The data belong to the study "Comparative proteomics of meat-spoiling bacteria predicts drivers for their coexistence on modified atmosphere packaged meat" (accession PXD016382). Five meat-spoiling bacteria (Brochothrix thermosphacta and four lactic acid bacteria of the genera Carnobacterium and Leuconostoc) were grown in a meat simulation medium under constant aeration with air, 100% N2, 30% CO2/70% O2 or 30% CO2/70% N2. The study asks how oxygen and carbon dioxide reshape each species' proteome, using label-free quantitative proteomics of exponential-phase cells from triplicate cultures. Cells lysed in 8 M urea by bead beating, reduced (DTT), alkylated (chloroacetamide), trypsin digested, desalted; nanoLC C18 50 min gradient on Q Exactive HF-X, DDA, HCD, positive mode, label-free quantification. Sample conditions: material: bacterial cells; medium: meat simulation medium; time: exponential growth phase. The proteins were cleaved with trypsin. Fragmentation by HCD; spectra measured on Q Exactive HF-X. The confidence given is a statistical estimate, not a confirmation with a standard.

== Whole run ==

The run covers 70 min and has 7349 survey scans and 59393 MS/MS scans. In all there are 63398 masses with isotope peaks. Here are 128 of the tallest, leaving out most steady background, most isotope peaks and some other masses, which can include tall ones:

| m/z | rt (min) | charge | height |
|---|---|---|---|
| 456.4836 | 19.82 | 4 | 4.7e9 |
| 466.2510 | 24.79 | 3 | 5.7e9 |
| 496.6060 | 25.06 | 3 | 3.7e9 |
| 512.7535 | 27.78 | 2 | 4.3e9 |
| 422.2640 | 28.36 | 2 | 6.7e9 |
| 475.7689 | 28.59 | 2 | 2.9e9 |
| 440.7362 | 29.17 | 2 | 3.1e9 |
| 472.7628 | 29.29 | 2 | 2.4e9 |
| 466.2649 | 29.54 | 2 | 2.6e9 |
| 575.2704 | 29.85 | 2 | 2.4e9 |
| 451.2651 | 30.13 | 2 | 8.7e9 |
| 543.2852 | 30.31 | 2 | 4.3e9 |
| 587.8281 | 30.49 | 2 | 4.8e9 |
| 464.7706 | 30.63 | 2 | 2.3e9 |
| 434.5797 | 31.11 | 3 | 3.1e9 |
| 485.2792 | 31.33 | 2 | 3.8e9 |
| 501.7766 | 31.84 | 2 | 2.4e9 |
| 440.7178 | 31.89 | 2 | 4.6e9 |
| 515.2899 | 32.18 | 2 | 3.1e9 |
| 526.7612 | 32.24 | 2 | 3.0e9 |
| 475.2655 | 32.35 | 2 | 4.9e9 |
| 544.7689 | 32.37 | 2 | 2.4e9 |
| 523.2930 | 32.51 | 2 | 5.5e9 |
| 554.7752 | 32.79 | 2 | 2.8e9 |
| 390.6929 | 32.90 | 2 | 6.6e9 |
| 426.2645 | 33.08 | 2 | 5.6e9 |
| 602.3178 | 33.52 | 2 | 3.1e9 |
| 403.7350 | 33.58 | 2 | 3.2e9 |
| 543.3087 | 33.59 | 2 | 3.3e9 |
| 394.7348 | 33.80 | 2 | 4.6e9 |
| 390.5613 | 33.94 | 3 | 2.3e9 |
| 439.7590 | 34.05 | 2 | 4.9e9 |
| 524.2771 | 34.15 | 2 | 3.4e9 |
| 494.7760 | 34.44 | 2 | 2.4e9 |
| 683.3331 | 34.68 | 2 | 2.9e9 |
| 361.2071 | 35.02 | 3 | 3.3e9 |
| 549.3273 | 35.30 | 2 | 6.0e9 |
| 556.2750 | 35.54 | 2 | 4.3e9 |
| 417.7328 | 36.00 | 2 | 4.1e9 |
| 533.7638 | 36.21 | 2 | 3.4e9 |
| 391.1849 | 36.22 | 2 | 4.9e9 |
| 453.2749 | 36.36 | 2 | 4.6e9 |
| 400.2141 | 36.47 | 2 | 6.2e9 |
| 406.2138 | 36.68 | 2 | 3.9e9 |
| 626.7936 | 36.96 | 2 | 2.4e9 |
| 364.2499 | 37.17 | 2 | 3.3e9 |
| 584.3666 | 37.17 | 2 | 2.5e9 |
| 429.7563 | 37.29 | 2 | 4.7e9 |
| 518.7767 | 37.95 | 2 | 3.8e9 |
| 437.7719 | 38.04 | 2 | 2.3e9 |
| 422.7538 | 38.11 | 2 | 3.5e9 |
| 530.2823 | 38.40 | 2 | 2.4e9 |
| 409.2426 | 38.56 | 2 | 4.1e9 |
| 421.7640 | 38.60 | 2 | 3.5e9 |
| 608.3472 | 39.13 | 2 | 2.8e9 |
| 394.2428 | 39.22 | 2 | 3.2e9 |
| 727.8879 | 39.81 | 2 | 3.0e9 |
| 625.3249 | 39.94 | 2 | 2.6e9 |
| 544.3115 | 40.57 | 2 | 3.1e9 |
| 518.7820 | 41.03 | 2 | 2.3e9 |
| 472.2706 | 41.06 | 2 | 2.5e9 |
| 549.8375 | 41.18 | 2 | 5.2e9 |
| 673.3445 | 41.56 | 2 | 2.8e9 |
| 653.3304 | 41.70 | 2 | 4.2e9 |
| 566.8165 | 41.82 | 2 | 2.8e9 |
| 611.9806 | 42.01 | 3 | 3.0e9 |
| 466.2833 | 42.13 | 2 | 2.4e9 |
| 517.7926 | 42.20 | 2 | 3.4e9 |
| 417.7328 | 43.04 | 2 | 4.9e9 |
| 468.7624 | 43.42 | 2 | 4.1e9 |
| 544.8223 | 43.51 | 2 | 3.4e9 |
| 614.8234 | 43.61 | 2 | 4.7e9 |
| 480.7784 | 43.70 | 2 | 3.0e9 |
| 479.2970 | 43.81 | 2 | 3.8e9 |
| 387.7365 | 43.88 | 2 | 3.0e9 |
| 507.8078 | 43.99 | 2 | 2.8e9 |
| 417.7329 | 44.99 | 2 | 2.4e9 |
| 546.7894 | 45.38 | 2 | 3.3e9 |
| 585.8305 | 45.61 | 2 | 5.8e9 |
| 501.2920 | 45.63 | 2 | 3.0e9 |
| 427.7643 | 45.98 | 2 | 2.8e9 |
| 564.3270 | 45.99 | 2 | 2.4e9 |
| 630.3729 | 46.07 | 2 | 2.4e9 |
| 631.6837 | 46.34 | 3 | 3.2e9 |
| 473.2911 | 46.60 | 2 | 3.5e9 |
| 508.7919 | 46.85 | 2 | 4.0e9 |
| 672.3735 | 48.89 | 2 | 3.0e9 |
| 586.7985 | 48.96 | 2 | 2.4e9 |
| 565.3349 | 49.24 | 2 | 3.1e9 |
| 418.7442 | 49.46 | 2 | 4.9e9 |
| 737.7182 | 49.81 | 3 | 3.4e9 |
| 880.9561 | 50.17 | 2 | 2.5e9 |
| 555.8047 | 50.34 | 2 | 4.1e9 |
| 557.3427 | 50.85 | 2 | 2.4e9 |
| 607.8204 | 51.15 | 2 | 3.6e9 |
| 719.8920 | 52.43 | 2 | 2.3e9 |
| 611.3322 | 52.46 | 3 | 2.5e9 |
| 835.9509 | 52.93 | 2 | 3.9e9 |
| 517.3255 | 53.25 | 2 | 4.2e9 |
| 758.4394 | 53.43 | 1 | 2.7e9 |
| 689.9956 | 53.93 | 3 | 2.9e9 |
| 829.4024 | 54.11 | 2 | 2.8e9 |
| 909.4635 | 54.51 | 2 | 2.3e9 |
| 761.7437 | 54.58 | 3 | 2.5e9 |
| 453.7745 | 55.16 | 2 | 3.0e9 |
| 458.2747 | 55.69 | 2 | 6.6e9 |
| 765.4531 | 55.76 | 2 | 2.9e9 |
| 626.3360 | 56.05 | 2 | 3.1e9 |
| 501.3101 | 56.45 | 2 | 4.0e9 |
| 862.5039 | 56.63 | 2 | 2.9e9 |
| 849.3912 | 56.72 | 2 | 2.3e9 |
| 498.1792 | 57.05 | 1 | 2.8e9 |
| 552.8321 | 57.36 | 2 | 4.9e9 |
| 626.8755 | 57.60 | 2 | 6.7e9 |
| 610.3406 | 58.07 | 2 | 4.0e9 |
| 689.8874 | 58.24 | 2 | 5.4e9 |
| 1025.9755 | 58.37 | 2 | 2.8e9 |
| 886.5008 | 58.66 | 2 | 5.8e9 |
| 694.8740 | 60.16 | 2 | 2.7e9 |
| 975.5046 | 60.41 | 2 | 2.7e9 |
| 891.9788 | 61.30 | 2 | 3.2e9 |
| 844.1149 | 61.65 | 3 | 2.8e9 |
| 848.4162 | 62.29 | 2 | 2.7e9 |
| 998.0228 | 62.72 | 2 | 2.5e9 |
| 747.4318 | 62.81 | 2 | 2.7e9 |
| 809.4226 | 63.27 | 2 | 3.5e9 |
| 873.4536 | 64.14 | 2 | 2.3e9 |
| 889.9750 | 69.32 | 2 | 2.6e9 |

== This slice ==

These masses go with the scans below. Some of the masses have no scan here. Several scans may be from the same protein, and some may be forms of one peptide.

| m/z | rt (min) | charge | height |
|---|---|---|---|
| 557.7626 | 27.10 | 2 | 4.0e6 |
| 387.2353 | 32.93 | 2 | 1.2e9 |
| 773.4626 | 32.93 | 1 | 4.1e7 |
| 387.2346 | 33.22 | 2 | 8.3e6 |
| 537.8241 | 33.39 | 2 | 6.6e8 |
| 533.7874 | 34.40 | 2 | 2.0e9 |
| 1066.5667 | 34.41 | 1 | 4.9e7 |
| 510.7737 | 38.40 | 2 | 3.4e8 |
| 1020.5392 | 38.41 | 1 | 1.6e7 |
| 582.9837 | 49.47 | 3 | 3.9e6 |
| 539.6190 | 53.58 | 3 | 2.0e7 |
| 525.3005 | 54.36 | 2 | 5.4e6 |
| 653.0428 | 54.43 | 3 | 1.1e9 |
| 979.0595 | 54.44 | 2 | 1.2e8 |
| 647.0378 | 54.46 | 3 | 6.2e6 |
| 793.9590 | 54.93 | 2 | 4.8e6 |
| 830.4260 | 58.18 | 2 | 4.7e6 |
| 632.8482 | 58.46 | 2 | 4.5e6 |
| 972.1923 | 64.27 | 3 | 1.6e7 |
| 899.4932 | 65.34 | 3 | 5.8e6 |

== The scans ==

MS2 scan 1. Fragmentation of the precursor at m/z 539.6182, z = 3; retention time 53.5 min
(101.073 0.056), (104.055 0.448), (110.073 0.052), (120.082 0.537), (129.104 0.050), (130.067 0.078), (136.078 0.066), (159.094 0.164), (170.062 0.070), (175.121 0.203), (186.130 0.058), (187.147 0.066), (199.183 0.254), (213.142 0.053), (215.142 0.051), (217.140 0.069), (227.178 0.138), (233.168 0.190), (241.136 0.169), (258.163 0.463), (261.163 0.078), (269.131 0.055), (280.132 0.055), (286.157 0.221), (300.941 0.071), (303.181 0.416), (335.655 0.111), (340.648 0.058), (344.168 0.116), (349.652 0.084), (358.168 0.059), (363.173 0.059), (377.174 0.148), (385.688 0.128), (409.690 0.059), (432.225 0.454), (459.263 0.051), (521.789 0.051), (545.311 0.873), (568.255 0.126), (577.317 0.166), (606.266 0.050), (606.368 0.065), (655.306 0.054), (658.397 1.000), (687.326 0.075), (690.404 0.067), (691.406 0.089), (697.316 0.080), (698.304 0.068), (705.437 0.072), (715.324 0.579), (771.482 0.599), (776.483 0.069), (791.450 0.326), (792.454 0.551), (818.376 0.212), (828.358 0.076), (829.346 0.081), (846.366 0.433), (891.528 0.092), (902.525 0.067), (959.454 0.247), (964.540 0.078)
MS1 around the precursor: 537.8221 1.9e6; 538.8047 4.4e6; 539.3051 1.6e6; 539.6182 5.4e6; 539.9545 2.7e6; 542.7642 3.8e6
Peak labels:
101.073	imm(Q)
104.055	imm(M)
110.073	imm(H)
120.082	imm(F)
175.121	y1
199.183	internal IL-CO
227.178	internal IL
286.157	y2-NH3
303.181	y2
349.652	b7-NH3++
358.168	b7++
363.173	internal TNF
432.225	y3
545.311	y4
568.255	b6
658.397	y5
687.326	a7
697.316	b7-H2O
698.304	b7-NH3
715.324	b7
771.482	y6
818.376	a8
828.358	b8-H2O
829.346	b8-NH3
846.366	b8
902.525	y7
959.454	b9
Candidate sequences:
#1 GTHGTNFMILLEQR: 99%

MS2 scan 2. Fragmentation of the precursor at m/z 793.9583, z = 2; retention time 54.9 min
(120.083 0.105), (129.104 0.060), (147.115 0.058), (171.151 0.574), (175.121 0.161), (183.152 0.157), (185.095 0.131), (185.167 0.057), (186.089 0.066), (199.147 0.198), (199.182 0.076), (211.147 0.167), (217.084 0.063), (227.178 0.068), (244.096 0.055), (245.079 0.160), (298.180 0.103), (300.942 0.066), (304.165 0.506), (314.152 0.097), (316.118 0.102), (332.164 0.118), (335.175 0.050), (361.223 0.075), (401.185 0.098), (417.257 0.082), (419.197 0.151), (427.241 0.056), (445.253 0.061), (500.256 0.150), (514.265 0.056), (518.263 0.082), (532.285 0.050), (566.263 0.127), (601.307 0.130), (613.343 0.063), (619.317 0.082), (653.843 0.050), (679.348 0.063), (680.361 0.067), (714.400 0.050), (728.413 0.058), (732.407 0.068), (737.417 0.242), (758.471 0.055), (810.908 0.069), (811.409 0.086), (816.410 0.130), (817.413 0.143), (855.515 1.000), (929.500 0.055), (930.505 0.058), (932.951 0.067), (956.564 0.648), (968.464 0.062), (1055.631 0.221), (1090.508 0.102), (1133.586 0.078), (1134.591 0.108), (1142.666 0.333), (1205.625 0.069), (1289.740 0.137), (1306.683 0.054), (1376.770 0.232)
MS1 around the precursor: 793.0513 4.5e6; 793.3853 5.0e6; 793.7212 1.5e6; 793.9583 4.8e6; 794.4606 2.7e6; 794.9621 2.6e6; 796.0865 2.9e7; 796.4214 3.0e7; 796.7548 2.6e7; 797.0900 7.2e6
Peak labels:
120.083	imm(F)
175.121	y1
183.152	a2
185.095	internal PS
186.089	internal GQ
211.147	b2
298.180	b3
314.152	internal PSF-H2O
332.164	internal PSF
361.223	y3
417.257	a4
419.197	internal PSFS
427.241	b4-H2O
445.253	b4
532.285	b5
613.343	b6-H2O
619.317	internal PSFSVT
728.413	y14-H2O++
732.407	b7
737.417	y14++
855.515	y8
956.564	y9
1055.631	y10
1142.666	y11
1289.740	y12
1376.770	y13
Candidate sequences:
#1 IPSFSVTPGQVISVR: 99%

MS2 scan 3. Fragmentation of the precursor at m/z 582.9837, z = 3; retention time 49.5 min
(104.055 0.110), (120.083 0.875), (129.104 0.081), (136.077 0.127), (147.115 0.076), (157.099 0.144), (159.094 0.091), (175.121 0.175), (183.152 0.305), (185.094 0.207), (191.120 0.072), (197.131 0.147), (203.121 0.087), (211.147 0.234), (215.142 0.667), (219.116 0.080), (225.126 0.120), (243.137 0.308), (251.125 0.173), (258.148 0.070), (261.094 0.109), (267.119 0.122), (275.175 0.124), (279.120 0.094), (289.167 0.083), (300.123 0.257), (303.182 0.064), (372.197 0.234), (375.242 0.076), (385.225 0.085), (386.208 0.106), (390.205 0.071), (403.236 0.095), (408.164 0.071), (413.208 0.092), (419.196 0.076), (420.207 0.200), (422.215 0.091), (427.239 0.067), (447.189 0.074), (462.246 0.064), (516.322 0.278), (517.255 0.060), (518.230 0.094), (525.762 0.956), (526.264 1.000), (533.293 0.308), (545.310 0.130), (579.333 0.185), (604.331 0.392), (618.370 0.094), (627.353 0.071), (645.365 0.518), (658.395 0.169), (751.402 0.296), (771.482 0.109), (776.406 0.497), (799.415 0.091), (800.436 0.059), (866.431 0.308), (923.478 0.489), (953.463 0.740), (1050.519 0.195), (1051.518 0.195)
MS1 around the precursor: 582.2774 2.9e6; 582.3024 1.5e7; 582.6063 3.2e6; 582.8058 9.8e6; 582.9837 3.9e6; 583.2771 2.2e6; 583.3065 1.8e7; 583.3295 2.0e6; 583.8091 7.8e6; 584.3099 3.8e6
Peak labels:
104.055	imm(M)
120.083	imm(F)
175.121	y1
303.182	y2
413.208	b8-H2O++
422.215	b8++
545.310	y4
658.395	y5
771.482	y6
Candidate sequences:
#1 KGTHGTNFMILLEQR selected as M+2: 80%
#2 other: 20%

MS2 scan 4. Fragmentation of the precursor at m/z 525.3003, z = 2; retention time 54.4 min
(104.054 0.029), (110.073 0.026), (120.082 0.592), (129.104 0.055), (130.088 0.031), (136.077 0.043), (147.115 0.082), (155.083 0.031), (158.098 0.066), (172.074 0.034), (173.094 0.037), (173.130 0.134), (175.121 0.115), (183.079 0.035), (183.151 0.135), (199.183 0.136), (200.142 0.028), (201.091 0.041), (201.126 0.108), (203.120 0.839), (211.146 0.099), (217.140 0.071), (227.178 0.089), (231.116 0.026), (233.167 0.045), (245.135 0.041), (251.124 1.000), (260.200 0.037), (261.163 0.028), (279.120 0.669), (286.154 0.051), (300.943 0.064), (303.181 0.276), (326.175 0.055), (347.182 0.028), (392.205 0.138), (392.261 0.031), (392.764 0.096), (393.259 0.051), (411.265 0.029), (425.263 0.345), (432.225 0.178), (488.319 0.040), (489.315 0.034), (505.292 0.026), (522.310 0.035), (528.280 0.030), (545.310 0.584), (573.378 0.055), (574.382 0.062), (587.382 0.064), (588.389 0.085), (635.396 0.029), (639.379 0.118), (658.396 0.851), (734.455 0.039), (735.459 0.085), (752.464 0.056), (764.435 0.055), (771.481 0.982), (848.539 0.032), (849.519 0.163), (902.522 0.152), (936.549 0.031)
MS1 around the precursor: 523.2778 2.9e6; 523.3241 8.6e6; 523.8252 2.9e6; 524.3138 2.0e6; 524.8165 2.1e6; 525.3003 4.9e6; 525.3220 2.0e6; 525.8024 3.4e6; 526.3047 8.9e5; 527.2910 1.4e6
Relative to scan 1, this peptide measures about 567.25 Da lighter. The peaks in common include scan 1's y1, y2, y3, y4, y5, y6 and y7. Shifted by that mass: scan 1's b8 to 279.120 (b2 here), b9 to 392.205 (b3 here).
Peak labels:
104.054	imm(M)
120.082	imm(F)
175.121	y1
199.183	internal IL-CO
217.140	internal MI-CO
227.178	internal IL
245.135	internal MI
251.124	a2
279.120	b2
286.154	y2-NH3
303.181	y2
392.205	b3
432.225	y3
505.292	b4
528.280	y4-NH3
545.310	y4
658.396	y5
771.481	y6
902.522	y7
Candidate sequences:
#1 FMILLEQR: 99%

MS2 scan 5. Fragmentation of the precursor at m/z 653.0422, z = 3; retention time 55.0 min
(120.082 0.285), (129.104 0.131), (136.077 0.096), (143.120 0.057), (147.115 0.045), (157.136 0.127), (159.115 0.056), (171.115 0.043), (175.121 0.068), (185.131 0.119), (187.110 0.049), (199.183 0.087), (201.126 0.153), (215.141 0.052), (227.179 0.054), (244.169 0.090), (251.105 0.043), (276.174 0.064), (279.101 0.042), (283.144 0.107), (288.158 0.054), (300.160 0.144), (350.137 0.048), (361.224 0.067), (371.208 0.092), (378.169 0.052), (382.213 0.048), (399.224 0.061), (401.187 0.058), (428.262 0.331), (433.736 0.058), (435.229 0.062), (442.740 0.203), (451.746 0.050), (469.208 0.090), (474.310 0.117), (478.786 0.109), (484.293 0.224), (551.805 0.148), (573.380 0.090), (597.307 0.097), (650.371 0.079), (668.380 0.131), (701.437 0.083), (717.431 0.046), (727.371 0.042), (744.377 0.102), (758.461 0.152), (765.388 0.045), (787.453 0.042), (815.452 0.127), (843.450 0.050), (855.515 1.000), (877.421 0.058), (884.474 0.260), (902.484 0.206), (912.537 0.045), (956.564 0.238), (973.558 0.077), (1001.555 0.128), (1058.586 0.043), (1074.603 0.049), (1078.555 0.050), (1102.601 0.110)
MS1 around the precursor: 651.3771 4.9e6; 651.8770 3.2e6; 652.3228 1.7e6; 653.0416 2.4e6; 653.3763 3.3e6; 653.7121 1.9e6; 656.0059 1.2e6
Relative to scan 2, the neutral mass is about 370.20 Da heavier. Recurring here: scan 2's y1, y3, y8 and y9. Shifted by that mass: scan 2's b3 to 668.380 (b6 here), b4 to 815.452 (b7 here), b5 to 902.484 (b8 here), b7 to 1102.601 (b10 here).
Peak labels:
120.082	imm(F)
159.115	internal SV-CO
175.121	y1
187.110	internal SV
201.126	internal VT
283.144	internal PGQ
288.158	internal SVT
361.224	y3
371.208	b3
382.213	internal PGQV
399.224	b7-H2O++
428.262	y8++
435.229	internal FSVT
442.740	b8-H2O++
451.746	b8++
474.310	y4
478.786	y9++
484.293	b4
551.805	b10++
573.380	y5
650.371	b6-H2O
668.380	b6
701.437	y6
758.461	y7
787.453	a7
815.452	b7
855.515	y8
884.474	b8-H2O
902.484	b8
956.564	y9
973.558	a9
1001.555	b9
1074.603	a10
1102.601	b10
Candidate sequences:
#1 RVDIPSFSVTPGQVISVR: 99%

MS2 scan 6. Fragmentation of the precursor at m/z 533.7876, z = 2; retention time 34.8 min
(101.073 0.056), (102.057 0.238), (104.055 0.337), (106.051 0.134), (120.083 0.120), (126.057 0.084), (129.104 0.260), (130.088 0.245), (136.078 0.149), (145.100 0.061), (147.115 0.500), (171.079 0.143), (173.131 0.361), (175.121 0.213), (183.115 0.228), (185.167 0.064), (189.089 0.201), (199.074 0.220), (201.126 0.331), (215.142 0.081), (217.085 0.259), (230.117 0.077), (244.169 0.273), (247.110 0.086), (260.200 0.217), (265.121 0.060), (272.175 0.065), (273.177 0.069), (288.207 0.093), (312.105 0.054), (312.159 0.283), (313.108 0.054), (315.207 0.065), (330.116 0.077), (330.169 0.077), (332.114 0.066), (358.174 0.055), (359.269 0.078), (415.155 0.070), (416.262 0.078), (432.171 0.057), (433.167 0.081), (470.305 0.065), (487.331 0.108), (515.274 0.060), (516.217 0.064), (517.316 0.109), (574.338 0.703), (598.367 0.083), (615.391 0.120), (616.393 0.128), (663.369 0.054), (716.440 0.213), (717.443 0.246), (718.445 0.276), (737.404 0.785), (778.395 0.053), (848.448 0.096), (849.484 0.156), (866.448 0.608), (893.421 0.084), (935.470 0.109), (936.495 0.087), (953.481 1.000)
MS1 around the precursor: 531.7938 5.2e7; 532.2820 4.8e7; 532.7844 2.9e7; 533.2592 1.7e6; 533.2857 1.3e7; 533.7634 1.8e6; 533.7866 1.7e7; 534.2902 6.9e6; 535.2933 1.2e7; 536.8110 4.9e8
Peak labels:
101.073	imm(Q)
102.057	imm(E)
136.078	imm(Y)
173.131	a2
175.121	y1
183.115	b2-H2O
189.089	internal SE-CO
199.074	internal SE-H2O
201.126	b2
217.085	internal SE
230.117	internal TQ
288.207	y2
312.159	b3-H2O
330.169	b3
416.262	y3
517.316	y4
574.338	y5
737.404	y6
866.448	y7
935.470	y8-H2O
953.481	y8
Candidate sequences:
#1 ISEYGTQLR: 99%

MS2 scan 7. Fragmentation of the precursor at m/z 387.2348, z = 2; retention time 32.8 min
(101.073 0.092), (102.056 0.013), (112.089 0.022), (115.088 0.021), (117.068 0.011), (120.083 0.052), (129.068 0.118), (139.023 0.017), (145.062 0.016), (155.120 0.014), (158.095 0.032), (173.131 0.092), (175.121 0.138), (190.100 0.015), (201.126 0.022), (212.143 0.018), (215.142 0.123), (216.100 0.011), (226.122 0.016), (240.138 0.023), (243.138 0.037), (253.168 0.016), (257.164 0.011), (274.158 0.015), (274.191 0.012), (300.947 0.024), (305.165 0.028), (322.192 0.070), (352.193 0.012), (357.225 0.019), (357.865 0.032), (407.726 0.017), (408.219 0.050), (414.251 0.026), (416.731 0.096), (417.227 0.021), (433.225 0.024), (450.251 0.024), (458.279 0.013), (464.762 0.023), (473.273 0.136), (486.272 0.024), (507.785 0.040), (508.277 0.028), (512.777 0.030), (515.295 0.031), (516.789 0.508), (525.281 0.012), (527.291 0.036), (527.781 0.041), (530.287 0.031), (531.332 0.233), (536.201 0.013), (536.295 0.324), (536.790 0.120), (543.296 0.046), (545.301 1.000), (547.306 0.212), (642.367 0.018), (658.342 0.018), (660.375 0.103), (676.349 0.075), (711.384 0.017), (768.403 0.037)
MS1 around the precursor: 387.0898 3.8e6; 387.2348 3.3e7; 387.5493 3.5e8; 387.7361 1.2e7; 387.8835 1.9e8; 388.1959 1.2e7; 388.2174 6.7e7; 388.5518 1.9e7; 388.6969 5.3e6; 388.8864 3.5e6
Peak labels:
102.056	imm(E)
112.089	imm(R-NH3)
158.095	y1-NH3
175.121	y1
215.142	a2
243.138	b2
257.164	y2-NH3
274.191	y2
531.332	y5
642.367	y6-H2O
660.375	y6
Candidate sequences:
#1 LEGSLVR: 90%
Likely co-fragmented peptide: AGSIREPQFR/3 at m/z 387.55, with b2 129.068, b3 216.100, y2 322.192, y3 450.251, y4 547.306, y5 676.349, b7 711.384

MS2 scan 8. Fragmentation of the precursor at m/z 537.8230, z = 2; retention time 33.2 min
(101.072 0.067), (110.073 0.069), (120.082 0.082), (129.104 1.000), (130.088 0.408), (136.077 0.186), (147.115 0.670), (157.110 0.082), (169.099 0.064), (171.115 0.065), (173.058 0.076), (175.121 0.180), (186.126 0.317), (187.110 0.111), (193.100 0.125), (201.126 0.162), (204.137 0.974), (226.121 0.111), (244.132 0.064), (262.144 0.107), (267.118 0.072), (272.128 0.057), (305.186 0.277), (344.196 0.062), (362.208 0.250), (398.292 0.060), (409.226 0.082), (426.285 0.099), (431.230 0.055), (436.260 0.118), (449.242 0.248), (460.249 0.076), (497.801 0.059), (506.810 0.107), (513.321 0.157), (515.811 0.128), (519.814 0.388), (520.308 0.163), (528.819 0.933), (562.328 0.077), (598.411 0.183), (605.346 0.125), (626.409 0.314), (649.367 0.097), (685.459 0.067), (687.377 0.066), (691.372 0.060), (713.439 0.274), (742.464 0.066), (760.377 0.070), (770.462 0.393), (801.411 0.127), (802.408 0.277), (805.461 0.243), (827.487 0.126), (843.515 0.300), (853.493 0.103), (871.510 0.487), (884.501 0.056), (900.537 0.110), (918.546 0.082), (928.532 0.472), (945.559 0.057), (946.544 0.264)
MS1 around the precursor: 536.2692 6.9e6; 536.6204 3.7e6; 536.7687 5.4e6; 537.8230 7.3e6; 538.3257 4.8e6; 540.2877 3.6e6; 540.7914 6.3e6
Peak labels:
129.104	y1-H2O
130.088	y1-NH3
147.115	y1
171.115	internal LG
186.126	y2-H2O
187.110	y2-NH3
201.126	internal SL
204.137	y2
226.121	internal GVS-H2O
244.132	internal GVS
305.186	y3
344.196	y4-H2O
362.208	y4
398.292	a4
426.285	b4
431.230	y5-H2O
436.260	b9++
449.242	y5
513.321	b5
528.819	precursor-H2O++
562.328	y6
598.411	a6
626.409	b6
713.439	b7
742.464	a8
770.462	b8
843.515	a9
853.493	b9-H2O
871.510	b9
900.537	a10
928.532	b10
Candidate sequences:
#1 RLGVSLSGTGK: 99%

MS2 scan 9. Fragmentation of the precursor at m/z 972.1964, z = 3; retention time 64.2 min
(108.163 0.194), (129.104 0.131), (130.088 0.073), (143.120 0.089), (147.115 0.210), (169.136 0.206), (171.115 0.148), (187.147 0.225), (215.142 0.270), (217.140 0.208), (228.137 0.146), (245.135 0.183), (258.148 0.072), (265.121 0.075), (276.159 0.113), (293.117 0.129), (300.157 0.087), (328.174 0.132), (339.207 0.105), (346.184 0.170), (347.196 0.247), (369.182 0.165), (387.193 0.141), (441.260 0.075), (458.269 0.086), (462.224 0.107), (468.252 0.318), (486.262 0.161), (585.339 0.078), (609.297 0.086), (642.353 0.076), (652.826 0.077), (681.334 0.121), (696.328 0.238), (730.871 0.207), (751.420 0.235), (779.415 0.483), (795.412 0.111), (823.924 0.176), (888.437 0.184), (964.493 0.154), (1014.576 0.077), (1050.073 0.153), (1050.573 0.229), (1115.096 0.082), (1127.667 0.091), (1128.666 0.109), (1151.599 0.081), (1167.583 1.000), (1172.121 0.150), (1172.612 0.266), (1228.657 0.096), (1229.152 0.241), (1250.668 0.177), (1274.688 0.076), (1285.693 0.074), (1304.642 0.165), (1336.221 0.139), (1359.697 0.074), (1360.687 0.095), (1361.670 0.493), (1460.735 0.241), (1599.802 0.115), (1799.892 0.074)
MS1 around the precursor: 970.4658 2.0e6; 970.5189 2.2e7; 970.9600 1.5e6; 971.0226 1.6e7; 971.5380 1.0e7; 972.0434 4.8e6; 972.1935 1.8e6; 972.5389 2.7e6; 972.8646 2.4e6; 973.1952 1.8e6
Peak labels:
129.104	y1-H2O
130.088	y1-NH3
143.120	internal VA-CO
147.115	y1
171.115	internal VA
187.147	internal TI-CO
215.142	internal TI
258.148	y2-H2O
276.159	y2
300.157	b3-NH3
347.196	y3
387.193	internal AVES
462.224	y4
609.297	y5
652.826	y11++
681.334	y12++
696.328	y6
730.871	y13++
823.924	y15++
888.437	y16++
964.493	y18-H2O++
1167.583	y10
1274.688	b24-H2O++
1304.642	y11
1361.670	y12
1460.735	y13
Candidate sequences:
#1 SKTIVPIQ(+0.98)VAVESVVGHPQFVSFDAEK selected as M+2: 60%
#2 SKTIVPIQVAVESVVGHPQFVSFDAEK selected as M+3: 30%

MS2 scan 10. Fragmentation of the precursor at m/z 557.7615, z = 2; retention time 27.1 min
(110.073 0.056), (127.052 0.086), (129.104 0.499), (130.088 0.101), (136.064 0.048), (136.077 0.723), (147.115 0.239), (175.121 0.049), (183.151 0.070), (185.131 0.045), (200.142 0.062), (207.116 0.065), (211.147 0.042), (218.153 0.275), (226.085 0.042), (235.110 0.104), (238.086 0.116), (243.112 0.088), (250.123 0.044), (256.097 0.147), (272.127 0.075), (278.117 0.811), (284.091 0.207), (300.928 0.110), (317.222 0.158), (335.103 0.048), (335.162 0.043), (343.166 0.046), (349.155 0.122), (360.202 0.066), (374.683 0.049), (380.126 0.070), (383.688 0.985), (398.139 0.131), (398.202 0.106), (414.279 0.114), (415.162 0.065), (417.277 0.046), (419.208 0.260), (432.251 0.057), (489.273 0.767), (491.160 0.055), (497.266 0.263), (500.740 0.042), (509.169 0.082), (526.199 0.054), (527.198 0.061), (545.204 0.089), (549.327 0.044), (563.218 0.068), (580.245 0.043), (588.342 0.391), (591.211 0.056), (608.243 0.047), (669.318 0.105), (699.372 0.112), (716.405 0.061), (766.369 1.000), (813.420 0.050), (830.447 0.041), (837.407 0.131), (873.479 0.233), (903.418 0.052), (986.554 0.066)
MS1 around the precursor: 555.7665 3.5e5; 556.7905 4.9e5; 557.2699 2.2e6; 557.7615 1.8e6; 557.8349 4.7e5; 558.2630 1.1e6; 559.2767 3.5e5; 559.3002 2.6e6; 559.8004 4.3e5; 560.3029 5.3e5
Peak labels:
110.073	imm(H)
136.077	imm(Y)
175.121	y1
207.116	internal YA-CO
235.110	internal YA
250.123	a2
278.117	b2
335.162	y7++
349.155	b3
360.202	y4
374.683	y8-H2O++
383.688	y8++
419.208	y9++
497.266	y5
500.740	y10++
669.318	y7
766.369	y8
837.407	y9
Candidate sequences:
#1 (+43.01)-AYAPGDHGAGR: 80%
#2 other: 20%

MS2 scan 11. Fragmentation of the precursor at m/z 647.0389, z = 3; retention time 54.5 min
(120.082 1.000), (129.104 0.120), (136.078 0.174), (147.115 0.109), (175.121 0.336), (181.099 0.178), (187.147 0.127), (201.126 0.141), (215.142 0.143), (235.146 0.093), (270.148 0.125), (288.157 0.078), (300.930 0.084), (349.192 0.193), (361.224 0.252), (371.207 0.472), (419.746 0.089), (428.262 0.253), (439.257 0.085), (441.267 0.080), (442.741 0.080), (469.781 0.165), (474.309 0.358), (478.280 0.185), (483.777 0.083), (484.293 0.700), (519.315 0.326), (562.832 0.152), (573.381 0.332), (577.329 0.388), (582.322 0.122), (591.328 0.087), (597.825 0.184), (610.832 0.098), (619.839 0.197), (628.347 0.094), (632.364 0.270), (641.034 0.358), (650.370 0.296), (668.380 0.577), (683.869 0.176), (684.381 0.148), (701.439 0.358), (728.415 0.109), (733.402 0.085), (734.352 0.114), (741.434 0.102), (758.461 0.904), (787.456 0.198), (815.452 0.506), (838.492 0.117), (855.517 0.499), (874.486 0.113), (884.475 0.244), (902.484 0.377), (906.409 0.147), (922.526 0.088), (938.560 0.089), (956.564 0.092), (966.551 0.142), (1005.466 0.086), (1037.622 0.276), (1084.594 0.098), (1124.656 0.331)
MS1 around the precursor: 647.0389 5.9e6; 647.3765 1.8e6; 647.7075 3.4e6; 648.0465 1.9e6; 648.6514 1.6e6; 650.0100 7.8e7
Compared with scan 5, this peptide measures about 18.01 Da lighter. Recurring here: that scan's y1, y3, y4, y5, y6, y7, y8 and y8++. Moved by the same mass, divided by the ion's charge: that scan's b10 to 1084.594, y9 to 938.560, y9++ to 469.781.
Peak labels:
120.082	imm(F)
175.121	y1
181.099	internal T(-18.01)P
201.126	internal IS
270.148	internal SVT(-18.01)
361.224	y3
371.207	b3
419.746	y8-NH3++
428.262	y8++
442.741	b8-H2O++
469.781	y9++
474.309	y4
484.293	b4
519.315	y10++
562.832	y11++
573.381	y5
582.322	b11-H2O++
591.328	b11++
610.832	b12-H2O++
619.839	b12++
641.034	precursor-H2O+++
650.370	b6-H2O
668.380	b6
683.869	b13++
701.439	y6
728.415	y14++
733.402	b14++
741.434	y7-NH3
758.461	y7
787.456	a7
815.452	b7
838.492	y8-NH3
855.517	y8
874.486	b17-NH3++
884.475	b8-H2O
902.484	b8
938.560	y9
1037.622	y10
1084.594	b10
1124.656	y11
Candidate sequences:
#1 RVDIPSFSVT(-18.01)PGQVISVR: 85%
#2 other: 15%

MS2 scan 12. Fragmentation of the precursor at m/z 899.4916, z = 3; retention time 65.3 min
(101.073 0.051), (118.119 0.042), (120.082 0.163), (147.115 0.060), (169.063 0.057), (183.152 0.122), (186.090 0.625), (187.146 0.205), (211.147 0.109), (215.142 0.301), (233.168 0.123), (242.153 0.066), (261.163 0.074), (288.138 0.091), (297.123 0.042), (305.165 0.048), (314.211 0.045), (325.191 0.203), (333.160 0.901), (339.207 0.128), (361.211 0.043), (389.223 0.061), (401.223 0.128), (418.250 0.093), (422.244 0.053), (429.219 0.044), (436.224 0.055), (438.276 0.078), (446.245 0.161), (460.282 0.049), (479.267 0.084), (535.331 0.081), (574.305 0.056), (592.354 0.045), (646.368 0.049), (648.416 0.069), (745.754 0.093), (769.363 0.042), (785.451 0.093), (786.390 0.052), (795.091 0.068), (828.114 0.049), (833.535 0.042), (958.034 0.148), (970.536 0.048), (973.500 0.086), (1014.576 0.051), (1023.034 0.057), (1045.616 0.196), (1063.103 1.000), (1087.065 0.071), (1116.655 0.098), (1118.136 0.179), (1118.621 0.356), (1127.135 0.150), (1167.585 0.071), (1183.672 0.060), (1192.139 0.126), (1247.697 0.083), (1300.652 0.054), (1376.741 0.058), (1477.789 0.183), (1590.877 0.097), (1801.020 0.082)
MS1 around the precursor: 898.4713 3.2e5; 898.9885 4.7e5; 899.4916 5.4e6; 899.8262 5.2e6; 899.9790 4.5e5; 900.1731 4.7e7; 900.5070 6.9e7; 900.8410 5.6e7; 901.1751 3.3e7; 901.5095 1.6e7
Peak labels:
101.073	imm(Q)
120.082	imm(F)
147.115	y1
187.146	a2
215.142	b2
314.211	b3
795.091	y22+++
828.114	y23+++
973.500	y18++
1023.034	y19++
1087.065	y20++
1118.136	b21++
1167.585	y10
1192.139	y22++
Candidate sequences:
#1 TIVPIQVAVESVVGHPQFVSFDAEK: 90%
Likely co-fragmented peptide: EANMLNIPVVAMIDTNANPEVVDVK/3 at m/z 899.47, with y3 361.211, y4 460.282, y7 785.451, b7 786.390, y9 970.536, y12 1300.652

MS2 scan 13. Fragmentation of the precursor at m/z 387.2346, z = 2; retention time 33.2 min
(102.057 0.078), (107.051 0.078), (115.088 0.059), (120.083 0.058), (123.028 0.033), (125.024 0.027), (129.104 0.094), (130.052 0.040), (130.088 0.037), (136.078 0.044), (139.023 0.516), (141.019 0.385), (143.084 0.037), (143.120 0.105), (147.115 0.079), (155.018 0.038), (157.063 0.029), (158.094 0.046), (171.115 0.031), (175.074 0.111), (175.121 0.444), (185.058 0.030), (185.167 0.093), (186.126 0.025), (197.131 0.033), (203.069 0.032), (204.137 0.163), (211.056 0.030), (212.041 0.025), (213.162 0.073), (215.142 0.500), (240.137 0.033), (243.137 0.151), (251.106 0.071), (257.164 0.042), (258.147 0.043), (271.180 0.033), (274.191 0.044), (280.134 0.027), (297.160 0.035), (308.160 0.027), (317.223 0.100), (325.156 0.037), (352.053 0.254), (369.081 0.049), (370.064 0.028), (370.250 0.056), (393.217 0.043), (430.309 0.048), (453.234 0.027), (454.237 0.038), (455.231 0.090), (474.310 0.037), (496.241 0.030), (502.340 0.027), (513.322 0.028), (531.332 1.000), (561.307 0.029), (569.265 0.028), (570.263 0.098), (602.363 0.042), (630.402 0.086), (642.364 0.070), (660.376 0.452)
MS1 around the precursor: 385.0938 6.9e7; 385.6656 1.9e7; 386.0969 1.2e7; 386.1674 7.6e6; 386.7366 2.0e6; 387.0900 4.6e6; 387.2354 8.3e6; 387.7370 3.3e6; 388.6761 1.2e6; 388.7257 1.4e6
Same precursor as scan 7 and at about the same time. The peaks in common include scan 7's b2, y1, y2, y5 and y6.
Peak labels:
102.057	imm(E)
158.094	y1-NH3
175.121	y1
185.167	internal LV-CO
213.162	internal LV
215.142	a2
240.137	internal GSL-H2O
243.137	b2
257.164	y2-NH3
258.147	internal GSL
274.191	y2
370.250	y3-NH3
474.310	y4
513.322	y5-H2O
531.332	y5
642.364	y6-H2O
660.376	y6
Candidate sequences:
#1 LEGSLVR: 98%

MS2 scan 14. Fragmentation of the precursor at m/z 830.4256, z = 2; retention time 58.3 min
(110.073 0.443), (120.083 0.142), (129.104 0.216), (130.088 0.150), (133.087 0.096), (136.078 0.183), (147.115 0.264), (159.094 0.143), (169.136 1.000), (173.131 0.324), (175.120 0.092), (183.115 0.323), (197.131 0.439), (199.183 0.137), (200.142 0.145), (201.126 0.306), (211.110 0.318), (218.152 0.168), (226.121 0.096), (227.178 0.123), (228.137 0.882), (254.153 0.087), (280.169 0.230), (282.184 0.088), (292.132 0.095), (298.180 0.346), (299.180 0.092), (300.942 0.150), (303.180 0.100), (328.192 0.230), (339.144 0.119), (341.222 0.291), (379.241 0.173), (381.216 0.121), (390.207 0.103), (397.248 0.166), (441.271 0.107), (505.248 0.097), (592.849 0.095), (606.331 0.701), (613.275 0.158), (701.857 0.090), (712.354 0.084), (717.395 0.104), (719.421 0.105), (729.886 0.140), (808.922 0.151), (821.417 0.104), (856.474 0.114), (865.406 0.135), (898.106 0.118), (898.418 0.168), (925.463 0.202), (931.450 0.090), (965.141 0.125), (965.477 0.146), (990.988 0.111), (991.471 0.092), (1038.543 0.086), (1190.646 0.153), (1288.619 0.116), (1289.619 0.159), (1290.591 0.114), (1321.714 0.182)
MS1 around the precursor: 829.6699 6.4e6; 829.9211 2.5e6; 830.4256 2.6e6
Peak labels: none
Candidate sequences: no reliable match

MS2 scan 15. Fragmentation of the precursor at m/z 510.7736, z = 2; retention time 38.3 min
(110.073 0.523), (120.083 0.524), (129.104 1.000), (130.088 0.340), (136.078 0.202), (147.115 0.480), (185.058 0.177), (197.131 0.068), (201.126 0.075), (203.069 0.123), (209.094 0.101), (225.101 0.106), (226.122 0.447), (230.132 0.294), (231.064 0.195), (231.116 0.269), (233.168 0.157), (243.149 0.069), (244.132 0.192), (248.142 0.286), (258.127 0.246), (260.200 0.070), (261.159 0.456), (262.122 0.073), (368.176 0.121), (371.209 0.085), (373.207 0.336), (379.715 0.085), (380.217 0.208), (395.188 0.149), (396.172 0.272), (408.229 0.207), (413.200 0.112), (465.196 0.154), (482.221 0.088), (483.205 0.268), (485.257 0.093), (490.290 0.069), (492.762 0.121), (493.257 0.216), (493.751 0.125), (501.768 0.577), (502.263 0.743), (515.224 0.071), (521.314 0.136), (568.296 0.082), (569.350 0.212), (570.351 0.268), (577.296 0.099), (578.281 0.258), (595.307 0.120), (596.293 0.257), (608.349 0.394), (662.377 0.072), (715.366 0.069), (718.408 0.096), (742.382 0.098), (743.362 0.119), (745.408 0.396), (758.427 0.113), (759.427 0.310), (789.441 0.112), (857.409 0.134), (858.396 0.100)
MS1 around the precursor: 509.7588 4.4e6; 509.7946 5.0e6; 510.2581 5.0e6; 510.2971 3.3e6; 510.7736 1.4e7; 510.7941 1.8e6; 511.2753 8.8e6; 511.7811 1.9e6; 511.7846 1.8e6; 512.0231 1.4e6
Peak labels:
110.073	imm(H)
120.083	imm(F)
129.104	y1-H2O
130.088	y1-NH3
147.115	y1
201.126	internal SL
225.101	internal HS
243.149	y2-H2O
244.132	y2-NH3
248.142	a2
258.127	b2-H2O
261.159	y2
262.122	internal FN
373.207	y6++
395.188	b3-H2O
396.172	b3-NH3
408.229	y3
413.200	b3
482.221	b4-H2O
483.205	b4-NH3
485.257	internal FHSL
501.768	precursor-H2O++
502.263	precursor-NH3++
521.314	y4
595.307	b5-H2O
596.293	b5-NH3
608.349	y5
742.382	b6-H2O
743.362	b6-NH3
745.408	y6
857.409	b7-NH3
Candidate sequences:
#1 QFHSLFNK: 99%

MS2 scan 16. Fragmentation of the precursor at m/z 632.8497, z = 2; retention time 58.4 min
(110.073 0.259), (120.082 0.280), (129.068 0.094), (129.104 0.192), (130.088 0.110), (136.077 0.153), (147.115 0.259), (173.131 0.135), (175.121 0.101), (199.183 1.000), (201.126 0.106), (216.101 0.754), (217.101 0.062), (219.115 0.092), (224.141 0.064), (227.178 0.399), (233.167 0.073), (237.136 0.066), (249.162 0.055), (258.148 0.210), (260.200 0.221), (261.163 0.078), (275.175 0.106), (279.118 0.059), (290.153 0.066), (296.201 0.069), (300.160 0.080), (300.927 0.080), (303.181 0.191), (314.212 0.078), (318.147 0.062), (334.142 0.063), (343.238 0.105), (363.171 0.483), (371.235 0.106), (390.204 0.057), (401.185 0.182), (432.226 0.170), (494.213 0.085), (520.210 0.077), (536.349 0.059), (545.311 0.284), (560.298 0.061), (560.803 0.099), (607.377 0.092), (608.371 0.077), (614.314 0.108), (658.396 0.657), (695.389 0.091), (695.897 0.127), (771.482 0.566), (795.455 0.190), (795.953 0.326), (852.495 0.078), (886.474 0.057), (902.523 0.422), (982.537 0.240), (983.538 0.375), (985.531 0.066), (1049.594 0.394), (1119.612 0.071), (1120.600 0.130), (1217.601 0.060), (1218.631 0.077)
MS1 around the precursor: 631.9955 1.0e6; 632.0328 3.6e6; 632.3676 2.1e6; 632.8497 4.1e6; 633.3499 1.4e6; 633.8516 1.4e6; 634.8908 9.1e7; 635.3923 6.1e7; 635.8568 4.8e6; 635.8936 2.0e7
Compared with scan 4, this peptide measures about 215.10 Da heavier. The peaks in common include scan 4's y1, y2, y3, y4, y5, y6 and y7. Shifted by that mass: that scan's b2 to 494.213 (b4 here).
Peak labels:
120.082	imm(F)
175.121	y1
216.101	b2
303.181	y2
363.171	b3
432.226	y3
494.213	b4
545.311	y4
658.396	y5
771.482	y6
902.523	y7
1049.594	y8
Candidate sequences:
#1 TNFMILLEQR: 99%

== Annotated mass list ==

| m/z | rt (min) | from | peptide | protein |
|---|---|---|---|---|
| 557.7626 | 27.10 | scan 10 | (+43.01)-AYAPGDHGAGR (uncertain) | rpsD, if the peptide is right |
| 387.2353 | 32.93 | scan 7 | LEGSLVR | rpsD |
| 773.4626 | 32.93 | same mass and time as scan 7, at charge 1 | LEGSLVR | rpsD |
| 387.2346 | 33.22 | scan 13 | LEGSLVR | rpsD |
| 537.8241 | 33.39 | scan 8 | RLGVSLSGTGK | rpsD |
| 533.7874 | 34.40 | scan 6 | ISEYGTQLR | rpsD |
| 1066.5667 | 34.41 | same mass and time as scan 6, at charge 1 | ISEYGTQLR | rpsD |
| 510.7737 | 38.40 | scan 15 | QFHSLFNK | rpsD |
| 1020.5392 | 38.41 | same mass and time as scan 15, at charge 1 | QFHSLFNK | rpsD |
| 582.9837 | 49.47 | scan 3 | KGTHGTNFMILLEQR selected as M+2 (uncertain) | rpsD, if the peptide is right |
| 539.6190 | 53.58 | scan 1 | GTHGTNFMILLEQR | rpsD |
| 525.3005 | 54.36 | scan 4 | FMILLEQR | rpsD |
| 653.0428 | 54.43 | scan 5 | RVDIPSFSVTPGQVISVR | rpsD |
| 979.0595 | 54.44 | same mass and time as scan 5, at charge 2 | RVDIPSFSVTPGQVISVR | rpsD |
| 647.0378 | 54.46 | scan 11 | RVDIPSFSVT(-18.01)PGQVISVR | rpsD |
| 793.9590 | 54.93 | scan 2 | IPSFSVTPGQVISVR | rpsD |
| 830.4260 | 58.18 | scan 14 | not assigned | - |
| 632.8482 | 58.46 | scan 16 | TNFMILLEQR | rpsD |
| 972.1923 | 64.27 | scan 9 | SKTIVPIQ(+0.98)VAVESVVGHPQFVSFDAEK selected as M+2 (uncertain) | rpsD |
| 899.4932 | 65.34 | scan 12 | TIVPIQVAVESVVGHPQFVSFDAEK | rpsD |

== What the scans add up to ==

- Scans 1, 2, 4, 5, 6, 7, 8, 9, 11, 12, 13, 15 and 16: 11 peptides of Small ribosomal subunit protein uS4 (rpsD, A0A9Q3SW47). These scans cover residues 14-24, 44-52, 67-74, 81-94, 126-143 and 146-179 of its 203 residues. Scans 3 and 10 may belong here too.